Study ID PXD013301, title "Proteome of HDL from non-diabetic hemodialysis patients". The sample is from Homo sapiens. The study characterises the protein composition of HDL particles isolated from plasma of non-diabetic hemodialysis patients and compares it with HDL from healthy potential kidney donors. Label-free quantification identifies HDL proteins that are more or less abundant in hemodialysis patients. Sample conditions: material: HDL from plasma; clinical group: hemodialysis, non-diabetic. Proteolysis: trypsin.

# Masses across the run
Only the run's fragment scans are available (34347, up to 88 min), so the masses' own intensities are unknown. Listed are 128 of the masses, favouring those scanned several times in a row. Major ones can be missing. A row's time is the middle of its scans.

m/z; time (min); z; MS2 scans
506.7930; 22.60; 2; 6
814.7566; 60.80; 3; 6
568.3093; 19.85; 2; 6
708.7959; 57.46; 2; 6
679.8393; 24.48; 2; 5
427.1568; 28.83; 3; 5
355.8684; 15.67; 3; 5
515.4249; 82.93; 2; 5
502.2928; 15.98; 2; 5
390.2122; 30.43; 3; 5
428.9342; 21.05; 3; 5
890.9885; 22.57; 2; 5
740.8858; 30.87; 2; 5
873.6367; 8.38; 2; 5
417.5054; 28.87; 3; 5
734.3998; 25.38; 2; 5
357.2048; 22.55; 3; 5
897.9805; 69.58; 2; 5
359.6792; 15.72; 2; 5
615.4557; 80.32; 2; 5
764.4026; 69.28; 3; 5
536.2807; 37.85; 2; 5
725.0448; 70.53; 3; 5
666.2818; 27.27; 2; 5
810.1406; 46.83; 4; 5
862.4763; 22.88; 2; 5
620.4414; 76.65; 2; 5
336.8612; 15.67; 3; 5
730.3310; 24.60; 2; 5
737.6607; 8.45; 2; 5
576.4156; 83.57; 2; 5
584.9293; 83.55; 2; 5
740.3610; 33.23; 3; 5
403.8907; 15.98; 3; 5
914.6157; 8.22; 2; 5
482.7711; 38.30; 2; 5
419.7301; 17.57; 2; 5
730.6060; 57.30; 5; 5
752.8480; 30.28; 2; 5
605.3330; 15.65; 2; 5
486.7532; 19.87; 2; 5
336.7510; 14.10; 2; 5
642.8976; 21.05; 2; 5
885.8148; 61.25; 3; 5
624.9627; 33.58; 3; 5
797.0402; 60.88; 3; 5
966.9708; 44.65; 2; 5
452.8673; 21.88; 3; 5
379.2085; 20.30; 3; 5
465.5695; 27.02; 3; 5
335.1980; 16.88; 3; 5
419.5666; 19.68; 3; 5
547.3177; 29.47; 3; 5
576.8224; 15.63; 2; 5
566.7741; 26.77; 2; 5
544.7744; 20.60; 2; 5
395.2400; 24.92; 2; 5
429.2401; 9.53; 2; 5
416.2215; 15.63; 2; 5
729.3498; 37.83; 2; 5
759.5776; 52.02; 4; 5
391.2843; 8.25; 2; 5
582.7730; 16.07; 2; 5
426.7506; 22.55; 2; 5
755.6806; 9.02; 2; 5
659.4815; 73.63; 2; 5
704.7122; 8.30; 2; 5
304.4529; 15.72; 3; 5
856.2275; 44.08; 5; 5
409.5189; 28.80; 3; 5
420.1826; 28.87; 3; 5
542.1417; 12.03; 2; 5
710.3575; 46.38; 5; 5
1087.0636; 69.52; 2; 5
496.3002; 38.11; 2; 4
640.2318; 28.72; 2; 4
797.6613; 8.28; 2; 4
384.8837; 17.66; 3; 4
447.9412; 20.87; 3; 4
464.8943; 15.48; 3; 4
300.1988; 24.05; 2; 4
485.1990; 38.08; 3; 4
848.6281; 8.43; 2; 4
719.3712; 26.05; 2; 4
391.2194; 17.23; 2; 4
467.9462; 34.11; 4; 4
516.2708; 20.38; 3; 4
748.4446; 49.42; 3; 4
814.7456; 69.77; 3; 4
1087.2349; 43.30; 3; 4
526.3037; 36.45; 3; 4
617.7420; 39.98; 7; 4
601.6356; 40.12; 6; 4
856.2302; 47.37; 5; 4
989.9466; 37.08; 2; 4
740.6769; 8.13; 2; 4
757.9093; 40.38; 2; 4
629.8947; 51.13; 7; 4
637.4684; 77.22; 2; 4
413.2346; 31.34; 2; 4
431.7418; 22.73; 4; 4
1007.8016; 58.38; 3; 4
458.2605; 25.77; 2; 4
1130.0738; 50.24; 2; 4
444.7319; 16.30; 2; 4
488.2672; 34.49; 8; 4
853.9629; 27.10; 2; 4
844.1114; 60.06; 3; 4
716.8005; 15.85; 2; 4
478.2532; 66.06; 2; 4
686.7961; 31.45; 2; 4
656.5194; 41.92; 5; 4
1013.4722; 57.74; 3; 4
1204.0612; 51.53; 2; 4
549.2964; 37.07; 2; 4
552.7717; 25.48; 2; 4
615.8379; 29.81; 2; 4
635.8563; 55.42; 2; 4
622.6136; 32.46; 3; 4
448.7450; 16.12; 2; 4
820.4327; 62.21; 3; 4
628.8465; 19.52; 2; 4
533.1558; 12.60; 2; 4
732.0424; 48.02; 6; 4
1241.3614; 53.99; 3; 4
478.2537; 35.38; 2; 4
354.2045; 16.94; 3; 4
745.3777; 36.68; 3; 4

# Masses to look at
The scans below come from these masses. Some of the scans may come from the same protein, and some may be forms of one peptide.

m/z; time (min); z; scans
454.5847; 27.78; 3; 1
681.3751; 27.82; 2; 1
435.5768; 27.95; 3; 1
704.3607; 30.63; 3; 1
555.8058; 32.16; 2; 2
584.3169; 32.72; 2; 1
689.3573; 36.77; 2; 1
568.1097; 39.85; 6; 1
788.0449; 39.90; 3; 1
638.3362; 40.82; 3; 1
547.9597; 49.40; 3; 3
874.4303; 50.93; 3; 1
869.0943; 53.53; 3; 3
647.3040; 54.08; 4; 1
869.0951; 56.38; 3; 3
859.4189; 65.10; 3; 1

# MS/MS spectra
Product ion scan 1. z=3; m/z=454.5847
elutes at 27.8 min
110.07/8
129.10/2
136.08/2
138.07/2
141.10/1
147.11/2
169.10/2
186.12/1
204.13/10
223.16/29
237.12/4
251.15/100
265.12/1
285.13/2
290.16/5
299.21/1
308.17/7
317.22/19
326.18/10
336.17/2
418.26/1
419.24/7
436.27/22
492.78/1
Leading candidate: TYLPAVDEK[Carbamidomethyl]LR
Estimated probability: 15%
Other contenders: TYLPAVDE[Carbamidomethyl]KLR (10%); KGLWRSLNEMK (10%); TYLPAVD[Carbamidomethyl]EKLR (10%)
Protein: Apolipoprotein C-II (APOC2, P02655), if the peptide is right
Peak identities under the best match: immonium Y 136.08 | a2 237.12 | b2 265.12 | y8^2+ 492.78

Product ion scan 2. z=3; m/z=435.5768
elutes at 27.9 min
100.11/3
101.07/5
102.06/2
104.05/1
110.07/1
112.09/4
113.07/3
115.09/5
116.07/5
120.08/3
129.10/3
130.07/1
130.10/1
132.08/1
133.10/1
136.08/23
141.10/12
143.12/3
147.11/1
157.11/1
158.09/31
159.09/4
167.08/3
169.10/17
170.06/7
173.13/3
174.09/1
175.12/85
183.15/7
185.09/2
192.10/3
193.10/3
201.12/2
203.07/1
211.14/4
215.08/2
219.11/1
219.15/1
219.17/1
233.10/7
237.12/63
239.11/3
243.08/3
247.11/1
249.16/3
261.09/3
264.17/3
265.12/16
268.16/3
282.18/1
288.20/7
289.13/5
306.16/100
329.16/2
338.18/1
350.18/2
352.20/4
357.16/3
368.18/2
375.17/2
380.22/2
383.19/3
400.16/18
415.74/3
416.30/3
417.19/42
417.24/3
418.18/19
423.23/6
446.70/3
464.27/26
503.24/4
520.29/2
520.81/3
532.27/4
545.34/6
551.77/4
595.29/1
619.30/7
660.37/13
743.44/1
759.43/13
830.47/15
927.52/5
Leading candidate: TYLPAVDEKLR
Estimated probability: 99%
Protein: Apolipoprotein C-II (APOC2, P02655)
Peak identities: immonium E 102.06 | immonium R-NH3 112.09 | immonium Y 136.08 | int PA-CO 141.10 | y1-H2O 157.11 | y1-NH3 158.09 | int PA 169.10 | y1 175.12 | int LP-CO 183.15 | int LP 211.14 | a2 237.12 | b2-H2O 247.11 | y4-H2O^2+ 264.17 | b2 265.12 | int PAV 268.16 | int LPA 282.18 | y2 288.20 | y6^2+ 380.22 | int PAVD 383.19 | y7^2+ 415.74 | y3 416.30 | y8^2+ 464.27 | y9^2+ 520.81 | y4 545.34 | y5 660.37 | y6 759.43 | y7 830.47 | y8 927.52
Probably mixed in: THLAPYSDELR (3+), giving b2 239.11 | b3 352.20 | y3 417.24 | b4 423.23 | b5 520.29 | y4 532.27 | y5 619.30

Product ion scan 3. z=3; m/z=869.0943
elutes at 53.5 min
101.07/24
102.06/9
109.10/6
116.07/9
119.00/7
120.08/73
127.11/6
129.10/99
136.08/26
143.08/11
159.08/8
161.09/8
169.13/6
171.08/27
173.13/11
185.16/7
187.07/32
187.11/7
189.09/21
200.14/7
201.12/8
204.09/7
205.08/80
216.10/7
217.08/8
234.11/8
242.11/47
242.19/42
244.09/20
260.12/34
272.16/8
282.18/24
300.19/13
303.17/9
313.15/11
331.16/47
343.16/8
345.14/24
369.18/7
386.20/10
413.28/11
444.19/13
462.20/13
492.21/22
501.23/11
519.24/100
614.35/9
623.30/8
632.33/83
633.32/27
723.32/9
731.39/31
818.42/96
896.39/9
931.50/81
Leading candidate: STAAMSTYTGIFTDQVLSVLKGEE[Carbamidomethyl]
Estimated probability: 40%
Protein: Apolipoprotein C-II (APOC2, P02655), if the peptide is right
Peak identities: immonium Q 101.07 | immonium E 102.06 | immonium F 120.08 | immonium Y 136.08 | int AA 143.08 | int TG 159.08 | a2 161.09 | b2-H2O 171.08 | int LS-CO 173.13 | y1-H2O 187.07 | int SV 187.11 | b2 189.09 | int LS 201.12 | y1 205.08 | int DQ-CO 216.10 | int TD 217.08 | b3-H2O 242.11 | int LK 242.19 | int DQ 244.09 | b3 260.12 | int TGI 272.16 | int VLS-H2O 282.18 | int VLS 300.19 | b4-H2O 313.15 | b4 331.16 | int DQV 343.16 | int TDQ 345.14 | int LSVL 413.28 | b5-H2O 444.19 | b5 462.20 | int FTDQ 492.21 | y4-H2O 501.23 | y4 519.24 | y5 632.33 | y6 731.39 | y7 818.42 | b9-H2O 896.39 | y8 931.50

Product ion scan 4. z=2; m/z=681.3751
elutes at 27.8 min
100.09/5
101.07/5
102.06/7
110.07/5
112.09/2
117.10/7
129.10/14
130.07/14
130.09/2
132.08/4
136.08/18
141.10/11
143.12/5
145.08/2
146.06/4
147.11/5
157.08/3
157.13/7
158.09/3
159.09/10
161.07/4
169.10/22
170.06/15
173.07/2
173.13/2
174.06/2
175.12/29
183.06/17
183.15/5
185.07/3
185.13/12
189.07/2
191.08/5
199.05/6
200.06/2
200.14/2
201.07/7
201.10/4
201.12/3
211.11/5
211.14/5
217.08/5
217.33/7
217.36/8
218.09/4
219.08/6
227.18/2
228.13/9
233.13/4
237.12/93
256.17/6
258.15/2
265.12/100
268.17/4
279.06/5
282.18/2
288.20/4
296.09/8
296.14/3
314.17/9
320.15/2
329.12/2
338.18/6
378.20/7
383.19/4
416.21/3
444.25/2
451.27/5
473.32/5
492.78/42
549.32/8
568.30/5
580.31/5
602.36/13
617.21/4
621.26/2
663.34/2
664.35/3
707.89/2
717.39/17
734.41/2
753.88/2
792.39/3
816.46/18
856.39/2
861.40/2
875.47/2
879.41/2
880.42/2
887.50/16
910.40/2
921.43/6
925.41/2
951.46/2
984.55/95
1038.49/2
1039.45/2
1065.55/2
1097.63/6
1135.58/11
Relative to scan 2, this peptide measures about 57.03 Da heavier. Recurring here: that scan's b2, y1 and y2. Moved by the same mass: that scan's y3 to 473.32, y4 to 602.36, y5 to 717.39, y6 to 816.46, y7 to 887.50.
Leading candidate: TYLPAVDEK[Carbamidomethyl]LR
Estimated probability: 70%
Protein: Apolipoprotein C-II (APOC2, P02655), if the peptide is right
Peak identities: immonium E 102.06 | immonium R-NH3 112.09 | immonium Y 136.08 | int PA-CO 141.10 | y1-NH3 158.09 | int PA 169.10 | y1 175.12 | int LP-CO 183.15 | int LP 211.14 | a2 237.12 | b2 265.12 | int PAV 268.17 | int LPA 282.18 | y2 288.20 | b3 378.20 | int PAVD 383.19 | y7^2+ 444.25 | y3 473.32 | y8^2+ 492.78 | y9^2+ 549.32 | y4 602.36 | y5 717.39 | y6 816.46 | y7 887.50 | y8 984.55 | y9 1097.63

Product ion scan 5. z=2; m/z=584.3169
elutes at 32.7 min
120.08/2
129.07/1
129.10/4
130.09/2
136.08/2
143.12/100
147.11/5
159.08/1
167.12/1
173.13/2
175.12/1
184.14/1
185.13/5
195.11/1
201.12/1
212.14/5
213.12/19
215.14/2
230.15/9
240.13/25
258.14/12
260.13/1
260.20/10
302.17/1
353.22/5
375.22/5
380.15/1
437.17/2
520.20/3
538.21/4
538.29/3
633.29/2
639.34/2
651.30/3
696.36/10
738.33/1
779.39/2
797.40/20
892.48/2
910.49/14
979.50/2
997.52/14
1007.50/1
Leading candidate: [Carbamidomethyl]-LSITGTYDLK
Estimated probability: 80%
Protein: Alpha-1-antitrypsin (SERPINA1, P01009), if the peptide is right
Peak identities: y1-H2O 129.10 | y1-NH3 130.09 | immonium Y 136.08 | a1 143.12 | y1 147.11 | int TG 159.08 | int SI-CO 173.13 | int SI 201.12 | int IT 215.14 | a2 230.15 | b2-H2O 240.13 | b2 258.14 | int TGT 260.13 | y2 260.20 | int SIT 302.17 | b3-H2O 353.22 | y3 375.22 | int TYD 380.15 | int GTYD 437.17 | y4 538.29 | y5 639.34 | y6 696.36 | y7-H2O 779.39 | y7 797.40 | y8-H2O 892.48 | y8 910.49 | y9-H2O 979.50 | y9 997.52

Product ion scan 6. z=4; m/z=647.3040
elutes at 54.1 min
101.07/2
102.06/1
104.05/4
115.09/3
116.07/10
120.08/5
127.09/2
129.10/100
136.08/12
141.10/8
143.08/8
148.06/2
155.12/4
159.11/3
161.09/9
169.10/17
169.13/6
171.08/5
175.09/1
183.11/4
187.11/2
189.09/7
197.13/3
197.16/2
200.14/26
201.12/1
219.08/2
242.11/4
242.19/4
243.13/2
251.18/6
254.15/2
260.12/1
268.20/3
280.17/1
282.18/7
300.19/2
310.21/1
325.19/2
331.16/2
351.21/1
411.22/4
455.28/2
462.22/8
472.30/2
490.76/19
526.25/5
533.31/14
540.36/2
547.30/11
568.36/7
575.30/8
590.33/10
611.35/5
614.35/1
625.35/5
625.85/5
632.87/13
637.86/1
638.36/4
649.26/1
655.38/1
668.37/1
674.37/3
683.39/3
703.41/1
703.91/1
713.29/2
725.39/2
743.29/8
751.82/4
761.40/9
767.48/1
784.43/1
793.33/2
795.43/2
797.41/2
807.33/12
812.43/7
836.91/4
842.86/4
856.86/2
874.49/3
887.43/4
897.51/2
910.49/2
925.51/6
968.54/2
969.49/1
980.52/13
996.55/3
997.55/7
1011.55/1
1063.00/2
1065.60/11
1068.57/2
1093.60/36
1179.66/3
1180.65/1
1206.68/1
Leading candidate: STAAMSTYTGIFTDQVLSVLKGEE + a calcium ion in place of two protons (+37.947 Da) (site open)
Estimated probability: 75%
Protein: Apolipoprotein C-II (APOC2, P02655), if the peptide is right
Peak identities: immonium Q 101.07 | immonium E 102.06 | immonium M 104.05 | immonium F 120.08 | immonium Y 136.08 | y1 148.06 | a2 161.09 | b2-H2O 171.08 | b2 189.09 | b3-H2O 242.11 | b3 260.12 | b4 331.16 | y4 462.22 | y5 575.30 | y6 674.37 | y7 761.40 | y15^2+ 836.91 | y8 874.49 | y16^2+ 887.43 | y19^2+ 1063.00

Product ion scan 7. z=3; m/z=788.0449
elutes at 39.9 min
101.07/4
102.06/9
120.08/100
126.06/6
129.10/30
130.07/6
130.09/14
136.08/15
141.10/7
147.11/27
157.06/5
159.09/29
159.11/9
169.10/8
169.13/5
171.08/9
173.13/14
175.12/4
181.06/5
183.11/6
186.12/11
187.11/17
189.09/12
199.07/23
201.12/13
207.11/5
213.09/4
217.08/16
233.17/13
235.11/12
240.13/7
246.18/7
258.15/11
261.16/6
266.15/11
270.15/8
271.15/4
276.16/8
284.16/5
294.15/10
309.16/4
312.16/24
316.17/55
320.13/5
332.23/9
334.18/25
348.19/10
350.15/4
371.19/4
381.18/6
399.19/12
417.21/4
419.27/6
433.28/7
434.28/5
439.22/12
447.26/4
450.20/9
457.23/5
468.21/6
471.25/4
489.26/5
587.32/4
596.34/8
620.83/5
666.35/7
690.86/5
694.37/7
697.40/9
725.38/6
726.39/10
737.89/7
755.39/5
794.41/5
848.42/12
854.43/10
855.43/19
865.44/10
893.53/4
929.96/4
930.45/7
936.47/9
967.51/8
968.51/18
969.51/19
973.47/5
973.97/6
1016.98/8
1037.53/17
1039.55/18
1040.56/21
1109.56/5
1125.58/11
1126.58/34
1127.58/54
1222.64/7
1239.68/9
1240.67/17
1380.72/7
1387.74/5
Leading candidate: ESLSSYWESAK[Carbamidomethyl]TAAQNLYEK
Estimated probability: 90%
Protein: Apolipoprotein C-II (APOC2, P02655)
Peak identities: immonium Q 101.07 | a1 102.06 | y1-H2O 129.10 | y2-NH3^2+ 130.07 | y1-NH3 130.09 | immonium Y 136.08 | y1 147.11 | immonium W 159.09 | a2 189.09 | b2-H2O 199.07 | b2 217.08 | y2-H2O 258.15 | y2 276.16 | b3-H2O 312.16 | b4-H2O 399.19 | y3 439.22 | y5 666.35 | y12^2+ 690.86 | y13^2+ 755.39 | y6 794.41 | y14^2+ 848.42 | y7 865.44 | y15^2+ 929.96 | y15^2+ iso1 930.45 | y8 936.47 | y16^2+ 973.47 | y16^2+ iso1 973.97 | y17^2+ 1016.98 | y9 1037.53 | y10 1222.64 | y12 1380.72

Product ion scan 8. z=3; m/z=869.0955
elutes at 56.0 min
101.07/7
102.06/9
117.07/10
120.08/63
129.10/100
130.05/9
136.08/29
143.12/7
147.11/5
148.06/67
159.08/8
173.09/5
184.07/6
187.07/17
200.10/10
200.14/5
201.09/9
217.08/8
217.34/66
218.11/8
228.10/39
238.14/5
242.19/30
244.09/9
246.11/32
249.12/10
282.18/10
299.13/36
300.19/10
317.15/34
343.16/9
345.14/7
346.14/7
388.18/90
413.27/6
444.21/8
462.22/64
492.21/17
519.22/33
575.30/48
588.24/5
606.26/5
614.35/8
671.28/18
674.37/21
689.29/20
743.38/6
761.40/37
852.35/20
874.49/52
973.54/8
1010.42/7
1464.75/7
Leading candidate: [Carbamidomethyl]-STAAMSTYTGIFTDQVLSVLKGEE
Estimated probability: 75%
Protein: Apolipoprotein C-II (APOC2, P02655), if the peptide is right
Peak identities: immonium Q 101.07 | immonium E 102.06 | a1 117.07 | immonium F 120.08 | y1-H2O 130.05 | immonium Y 136.08 | y1 148.06 | int TG 159.08 | int TA 173.09 | int GE 187.07 | int TD 217.08 | a2 218.11 | b2-H2O 228.10 | int LK 242.19 | int DQ 244.09 | b2 246.11 | int FT 249.12 | int VLS-H2O 282.18 | b3-H2O 299.13 | int VLS 300.19 | b3 317.15 | int DQV 343.16 | int TDQ 345.14 | b4 388.18 | y4-H2O 444.21 | y4 462.22 | int FTDQ 492.21 | b5 519.22 | y5 575.30 | b6-H2O 588.24 | b6 606.26 | y6 674.37 | b7-H2O 689.29 | y7 761.40 | b8-H2O 852.35 | y8 874.49 | b10-H2O 1010.42 | y13 1464.75

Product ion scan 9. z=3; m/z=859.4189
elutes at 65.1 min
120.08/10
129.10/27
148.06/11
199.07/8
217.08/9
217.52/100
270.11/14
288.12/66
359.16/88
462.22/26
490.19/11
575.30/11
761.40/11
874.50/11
Leading candidate: [Formyl]-STAAMSTYTGIFTDQVLSVLKGEE
Estimated probability: 35%
Protein: Apolipoprotein C-II (APOC2, P02655), if the peptide is right
Peak identities: immonium F 120.08 | y1 148.06 | b2-H2O 199.07 | b2 217.08 | b3-H2O 270.11 | b3 288.12 | b4 359.16 | y4 462.22 | b5 490.19 | y5 575.30 | y7 761.40 | y8 874.50

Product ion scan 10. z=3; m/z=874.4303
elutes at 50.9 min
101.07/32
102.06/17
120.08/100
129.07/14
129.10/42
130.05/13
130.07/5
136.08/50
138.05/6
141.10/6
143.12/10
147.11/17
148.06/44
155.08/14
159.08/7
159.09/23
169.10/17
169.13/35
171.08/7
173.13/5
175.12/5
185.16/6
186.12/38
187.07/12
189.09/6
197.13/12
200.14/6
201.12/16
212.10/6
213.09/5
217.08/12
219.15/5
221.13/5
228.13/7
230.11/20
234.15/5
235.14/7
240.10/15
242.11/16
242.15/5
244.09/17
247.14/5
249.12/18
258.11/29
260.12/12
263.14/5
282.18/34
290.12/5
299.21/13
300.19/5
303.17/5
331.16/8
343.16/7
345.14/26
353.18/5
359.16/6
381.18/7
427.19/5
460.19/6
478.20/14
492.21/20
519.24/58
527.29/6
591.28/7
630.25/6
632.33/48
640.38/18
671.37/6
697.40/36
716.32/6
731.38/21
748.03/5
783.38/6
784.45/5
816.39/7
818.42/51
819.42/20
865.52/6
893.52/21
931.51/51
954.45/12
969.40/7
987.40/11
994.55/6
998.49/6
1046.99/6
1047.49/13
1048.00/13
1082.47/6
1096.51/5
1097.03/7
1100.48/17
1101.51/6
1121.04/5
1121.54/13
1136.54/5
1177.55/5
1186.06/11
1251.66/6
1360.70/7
Leading candidate: STAAM[Oxidation]STYTGIFTDQVLSVLK[Carbamidomethyl]GEE
Estimated probability: 35%
Other contenders: STAAM[Oxidation]STYTGIFTDQVLSVLKGE[Carbamidomethyl]E (35%)
Protein: Apolipoprotein C-II (APOC2, P02655), if the peptide is right
Peak identities under the best match: immonium Q 101.07 | immonium E 102.06 | immonium F 120.08 | y1-H2O 130.05 | immonium Y 136.08 | y1 148.06 | b2-H2O 171.08 | b2 189.09 | b3-H2O 242.11 | b3 260.12 | int VLS-H2O 282.18 | int AAM[Oxidation] 290.12 | int VLS 300.19 | b4 331.16 | int DQV 343.16 | int TDQ 345.14 | b5-H2O 460.19 | b5 478.20 | int FTDQ 492.21 | y4 519.24 | y5 632.33 | y7 818.42 | y8 931.51 | b10-H2O 969.40 | b10 987.40 | b11 1100.48

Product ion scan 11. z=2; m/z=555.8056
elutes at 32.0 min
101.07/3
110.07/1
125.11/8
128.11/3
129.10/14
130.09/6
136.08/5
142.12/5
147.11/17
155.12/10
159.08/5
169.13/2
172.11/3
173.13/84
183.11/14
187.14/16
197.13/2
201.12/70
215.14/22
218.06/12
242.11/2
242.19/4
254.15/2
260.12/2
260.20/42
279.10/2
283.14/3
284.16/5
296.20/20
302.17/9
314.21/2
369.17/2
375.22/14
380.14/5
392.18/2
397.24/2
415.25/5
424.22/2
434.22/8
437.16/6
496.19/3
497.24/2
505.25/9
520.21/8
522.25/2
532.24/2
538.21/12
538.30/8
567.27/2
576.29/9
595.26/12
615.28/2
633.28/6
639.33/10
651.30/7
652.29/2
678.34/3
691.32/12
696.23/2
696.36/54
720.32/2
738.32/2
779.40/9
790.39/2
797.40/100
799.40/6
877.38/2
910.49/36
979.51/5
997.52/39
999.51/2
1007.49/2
Leading candidate: LSITGTYDLK
Estimated probability: 99%
Protein: Alpha-1-antitrypsin (SERPINA1, P01009)
Peak identities: y1-H2O 129.10 | y1-NH3 130.09 | immonium Y 136.08 | y1 147.11 | int TG 159.08 | a2 173.13 | b2-H2O 183.11 | int IT-CO 187.14 | int IT-H2O 197.13 | b2 201.12 | int IT 215.14 | int TGT-H2O 242.11 | y2-H2O 242.19 | int TGT 260.12 | y2 260.20 | int YD 279.10 | int SIT-H2O 284.16 | b3-H2O 296.20 | int SIT 302.17 | b3 314.21 | y3 375.22 | int TYD 380.14 | int YDL 392.18 | b4-H2O 397.24 | b4 415.25 | int GTYD 437.16 | y5 639.33 | y6-H2O 678.34 | y6 696.36 | y7-H2O 779.40 | y7 797.40 | y8 910.49 | y9-H2O 979.51 | y9 997.52

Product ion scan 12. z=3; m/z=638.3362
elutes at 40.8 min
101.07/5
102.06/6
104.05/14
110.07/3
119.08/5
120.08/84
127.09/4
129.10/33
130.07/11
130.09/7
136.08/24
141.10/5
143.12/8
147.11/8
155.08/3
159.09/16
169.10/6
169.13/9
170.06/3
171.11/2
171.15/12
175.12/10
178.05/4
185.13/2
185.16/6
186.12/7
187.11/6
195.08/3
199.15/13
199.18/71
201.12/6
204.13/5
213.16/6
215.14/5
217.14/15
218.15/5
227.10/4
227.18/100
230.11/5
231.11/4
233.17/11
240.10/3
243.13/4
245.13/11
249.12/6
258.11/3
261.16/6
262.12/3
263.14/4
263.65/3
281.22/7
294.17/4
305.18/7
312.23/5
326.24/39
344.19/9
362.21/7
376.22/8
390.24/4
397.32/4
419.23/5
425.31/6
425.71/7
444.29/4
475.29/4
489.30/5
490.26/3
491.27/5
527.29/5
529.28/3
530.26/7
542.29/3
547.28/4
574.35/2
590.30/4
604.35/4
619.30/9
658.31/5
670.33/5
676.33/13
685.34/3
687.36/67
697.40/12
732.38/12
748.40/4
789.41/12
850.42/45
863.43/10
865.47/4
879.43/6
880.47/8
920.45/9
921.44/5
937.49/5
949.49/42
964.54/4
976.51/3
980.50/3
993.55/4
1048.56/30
Leading candidate: FNKPFVFLMIEQNTK[Carbamidomethyl]
Estimated probability: 60%
Protein: Alpha-1-antitrypsin (SERPINA1, P01009), if the peptide is right
Peak identities: immonium Q 101.07 | immonium E 102.06 | immonium M 104.05 | immonium F 120.08 | y1-H2O 186.12 | y1-NH3 187.11 | y1 204.13 | b2 262.12 | y2 305.18 | y3 419.23 | y4-H2O 529.28 | y4-NH3 530.26 | y4 547.28 | y5-H2O 658.31 | y5 676.33 | y6 789.41 | b7-NH3 863.43 | b7 880.47 | y7 920.45 | b8-NH3 976.51 | b8 993.55

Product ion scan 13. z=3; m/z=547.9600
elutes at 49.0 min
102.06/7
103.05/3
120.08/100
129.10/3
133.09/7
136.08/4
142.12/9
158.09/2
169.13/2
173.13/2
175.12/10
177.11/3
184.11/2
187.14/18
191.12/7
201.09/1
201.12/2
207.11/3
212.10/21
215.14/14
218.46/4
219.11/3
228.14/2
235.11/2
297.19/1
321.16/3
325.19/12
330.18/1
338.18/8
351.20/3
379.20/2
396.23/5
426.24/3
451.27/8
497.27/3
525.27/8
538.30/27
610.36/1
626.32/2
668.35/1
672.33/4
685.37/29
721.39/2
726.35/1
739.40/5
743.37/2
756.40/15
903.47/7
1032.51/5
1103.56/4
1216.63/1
Leading candidate: ITPNLAEFAFSLYR
Estimated probability: 99%
Protein: Alpha-1-antitrypsin (SERPINA1, P01009)
Peak identities: immonium E 102.06 | immonium F 120.08 | immonium Y 136.08 | y1-NH3 158.09 | int SL-CO 173.13 | y1 175.12 | int PN-CO 184.11 | a2 187.14 | int FA-CO 191.12 | int AE 201.09 | int SL 201.12 | int FS-CO 207.11 | int PN 212.10 | b2 215.14 | int FA 219.11 | int NL 228.14 | int FS 235.11 | y2-NH3 321.16 | int PNL 325.19 | y2 338.18 | int PNLA 396.23 | b4 426.24 | y3 451.27 | int PNLAE 525.27 | y4 538.30 | b6 610.36 | y5-NH3 668.35 | int PNLAEF 672.33 | y5 685.37 | b7-H2O 721.39 | b7 739.40 | y6 756.40 | y7 903.47 | y8 1032.51 | y9 1103.56 | y10 1216.63

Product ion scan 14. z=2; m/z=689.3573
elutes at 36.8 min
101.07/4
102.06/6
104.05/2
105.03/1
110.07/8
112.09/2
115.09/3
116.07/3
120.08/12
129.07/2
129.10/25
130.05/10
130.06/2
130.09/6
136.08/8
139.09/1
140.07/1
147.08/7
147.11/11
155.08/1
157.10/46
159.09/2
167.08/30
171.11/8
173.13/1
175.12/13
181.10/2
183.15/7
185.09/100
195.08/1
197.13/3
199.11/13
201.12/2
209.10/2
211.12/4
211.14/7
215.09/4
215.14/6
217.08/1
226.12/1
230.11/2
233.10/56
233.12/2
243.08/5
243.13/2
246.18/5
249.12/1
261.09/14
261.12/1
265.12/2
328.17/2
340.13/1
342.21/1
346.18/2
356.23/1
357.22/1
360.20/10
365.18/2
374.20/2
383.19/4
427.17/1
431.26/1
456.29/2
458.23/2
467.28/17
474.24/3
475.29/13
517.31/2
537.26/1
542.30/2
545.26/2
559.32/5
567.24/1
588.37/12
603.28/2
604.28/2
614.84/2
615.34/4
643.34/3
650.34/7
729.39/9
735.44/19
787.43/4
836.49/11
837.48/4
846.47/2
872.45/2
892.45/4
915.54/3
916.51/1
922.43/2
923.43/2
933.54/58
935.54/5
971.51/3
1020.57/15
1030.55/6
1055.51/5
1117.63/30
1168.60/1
Leading candidate: EMPSPTFLTQVK
Estimated probability: 99%
Protein: Apolipoprotein C-II (APOC2, P02655)
Peak identities: immonium Q 101.07 | a1 102.06 | immonium M 104.05 | immonium F 120.08 | y1-H2O 129.10 | y1-NH3 130.09 | y1 147.11 | int PS-CO 157.10 | int PS-H2O 167.08 | int PT-CO 171.11 | int PT-H2O 181.10 | int PS 185.09 | int LT-H2O 197.13 | int PT 199.11 | int LT 215.14 | int TQ 230.11 | a2 233.10 | b2-H2O 243.08 | y2 246.18 | int TF 249.12 | b2 261.09 | int PTF-H2O 328.17 | b3-H2O 340.13 | int PTF 346.18 | y3-H2O 356.23 | int PSPT 383.19 | b4-H2O 427.17 | y8^2+ 467.28 | y4 475.29 | y10^2+ 559.32 | y5 588.37 | int PSPTFL 643.34 | y6 735.44 | y7 836.49 | y8-H2O 915.54 | y8-NH3 916.51 | y8 933.54 | y9 1020.57 | y10 1117.63

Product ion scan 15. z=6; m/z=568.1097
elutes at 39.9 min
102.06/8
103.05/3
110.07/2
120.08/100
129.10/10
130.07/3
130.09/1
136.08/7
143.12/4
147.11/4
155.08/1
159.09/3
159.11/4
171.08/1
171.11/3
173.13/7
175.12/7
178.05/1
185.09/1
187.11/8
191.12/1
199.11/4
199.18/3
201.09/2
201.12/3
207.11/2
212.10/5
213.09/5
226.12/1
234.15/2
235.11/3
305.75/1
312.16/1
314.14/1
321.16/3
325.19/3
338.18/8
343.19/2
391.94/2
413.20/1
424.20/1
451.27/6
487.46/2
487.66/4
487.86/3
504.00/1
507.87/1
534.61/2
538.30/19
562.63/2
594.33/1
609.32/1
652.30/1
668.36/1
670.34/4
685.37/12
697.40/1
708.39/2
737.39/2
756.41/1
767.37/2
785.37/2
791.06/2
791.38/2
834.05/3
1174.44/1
Leading candidate: TDTSHHDQDHPTFNKITPNLAEFAFSLYR at M+1
Estimated probability: 85%
Protein: Alpha-1-antitrypsin (SERPINA1, P01009)
Peak identities: immonium E 102.06 | immonium H 110.07 | immonium F 120.08 | immonium Y 136.08 | int PT-CO 171.11 | int SL-CO 173.13 | y1 175.12 | int PT 199.11 | int AE 201.09 | int SL 201.12 | int FS-CO 207.11 | int PN 212.10 | int FS 235.11 | y2-NH3 321.16 | int PNL 325.19 | y2 338.18 | y5^2+ 343.19 | y3 451.27 | y4 538.30 | y5 685.37 | y6 756.41 | b20^3+ 767.37 | b22^3+ 834.05

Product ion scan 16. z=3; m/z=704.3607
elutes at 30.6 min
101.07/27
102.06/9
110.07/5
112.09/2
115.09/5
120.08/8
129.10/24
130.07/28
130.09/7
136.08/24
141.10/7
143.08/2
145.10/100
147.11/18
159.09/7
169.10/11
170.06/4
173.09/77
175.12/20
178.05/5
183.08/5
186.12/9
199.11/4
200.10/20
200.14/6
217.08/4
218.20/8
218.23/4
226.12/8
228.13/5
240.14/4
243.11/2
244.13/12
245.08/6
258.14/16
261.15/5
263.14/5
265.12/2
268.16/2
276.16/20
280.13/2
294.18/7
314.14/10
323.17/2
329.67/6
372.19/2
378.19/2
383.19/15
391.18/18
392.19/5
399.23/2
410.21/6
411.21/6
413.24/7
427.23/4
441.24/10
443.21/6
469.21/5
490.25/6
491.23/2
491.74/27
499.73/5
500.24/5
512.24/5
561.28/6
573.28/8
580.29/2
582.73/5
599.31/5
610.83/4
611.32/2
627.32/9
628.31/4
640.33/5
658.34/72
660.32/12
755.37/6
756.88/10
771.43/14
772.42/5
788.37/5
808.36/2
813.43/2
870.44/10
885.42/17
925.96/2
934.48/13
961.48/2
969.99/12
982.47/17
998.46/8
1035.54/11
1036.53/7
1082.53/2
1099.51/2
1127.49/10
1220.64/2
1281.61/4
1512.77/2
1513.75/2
Leading candidate: TAAQNLYEK[Carbamidomethyl]TYLPAVDEK
Estimated probability: 90%
Protein: Apolipoprotein C-II (APOC2, P02655)
Peak identities: immonium Q 101.07 | immonium E 102.06 | int AA-CO 115.09 | y1-H2O 129.10 | y1-NH3 130.09 | immonium Y 136.08 | int PA-CO 141.10 | int AA 143.08 | a2 145.10 | y1 147.11 | int PA 169.10 | b2 173.09 | int AQ 200.10 | int NL-CO 200.14 | int DE-CO 217.08 | b3-H2O 226.12 | int NL 228.13 | int QN 243.11 | b3 244.13 | int DE 245.08 | y2-H2O 258.14 | int TY 265.12 | int PAV 268.16 | y2 276.16 | int AQN 314.14 | y6^2+ 329.67 | b4 372.19 | int PAVD 383.19 | y3 391.18 | int AQNL 427.23 | b5-NH3 469.21 | y4 490.25 | int PAVDE 512.24 | y5 561.28 | b10-H2O^2+ 580.29 | b6 599.31 | y10^2+ 610.83 | y6-H2O 640.33 | y6 658.34 | y12^2+ 756.88 | y7 771.43 | y13^2+ 813.43 | y14^2+ 870.44 | y15-NH3^2+ 925.96 | y8 934.48 | y16-NH3^2+ 961.48 | y16^2+ 969.99 | y9 1035.54 | y10 1220.64 | y12 1512.77

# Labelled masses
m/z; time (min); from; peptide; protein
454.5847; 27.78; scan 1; TYLPAVDEK[Carbamidomethyl]LR (only a guess); APOC2, if the peptide is right
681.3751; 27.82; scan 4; TYLPAVDEK[Carbamidomethyl]LR (uncertain); APOC2, if the peptide is right
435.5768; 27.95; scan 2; TYLPAVDEKLR; APOC2
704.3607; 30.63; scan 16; TAAQNLYEK[Carbamidomethyl]TYLPAVDEK; APOC2
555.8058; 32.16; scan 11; LSITGTYDLK; SERPINA1
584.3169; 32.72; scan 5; [Carbamidomethyl]-LSITGTYDLK (uncertain); SERPINA1, if the peptide is right
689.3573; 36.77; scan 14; EMPSPTFLTQVK; APOC2
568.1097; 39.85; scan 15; TDTSHHDQDHPTFNKITPNLAEFAFSLYR at M+1; SERPINA1
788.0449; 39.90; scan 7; ESLSSYWESAK[Carbamidomethyl]TAAQNLYEK; APOC2
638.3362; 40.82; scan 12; FNKPFVFLMIEQNTK[Carbamidomethyl] (uncertain); SERPINA1, if the peptide is right
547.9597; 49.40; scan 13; ITPNLAEFAFSLYR; SERPINA1
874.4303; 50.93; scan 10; STAAM[Oxidation]STYTGIFTDQVLSVLK[Carbamidomethyl]GEE (only a guess); APOC2, if the peptide is right
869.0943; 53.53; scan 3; STAAMSTYTGIFTDQVLSVLKGEE[Carbamidomethyl] (only a guess); APOC2, if the peptide is right
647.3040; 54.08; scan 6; STAAMSTYTGIFTDQVLSVLKGEE + a calcium ion in place of two protons (+37.947 Da) (site open) (uncertain); APOC2, if the peptide is right
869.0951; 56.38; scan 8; [Carbamidomethyl]-STAAMSTYTGIFTDQVLSVLKGEE (uncertain); APOC2, if the peptide is right
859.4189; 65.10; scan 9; [Formyl]-STAAMSTYTGIFTDQVLSVLKGEE (only a guess); APOC2, if the peptide is right

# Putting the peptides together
- Scans 2, 7, 14 and 16: 4 peptides of Apolipoprotein C-II (APOC2, P02655). These scans cover residues 30-72 of its 101 residues. Scans 1, 3, 4, 6, 8, 9 and 10 may belong here too.
- Scans 11, 13 and 15: 3 peptides of Alpha-1-antitrypsin (SERPINA1, P01009). These scans cover residues 35-63 and 315-324 of its 418 residues. Scans 5 and 12 may belong here too.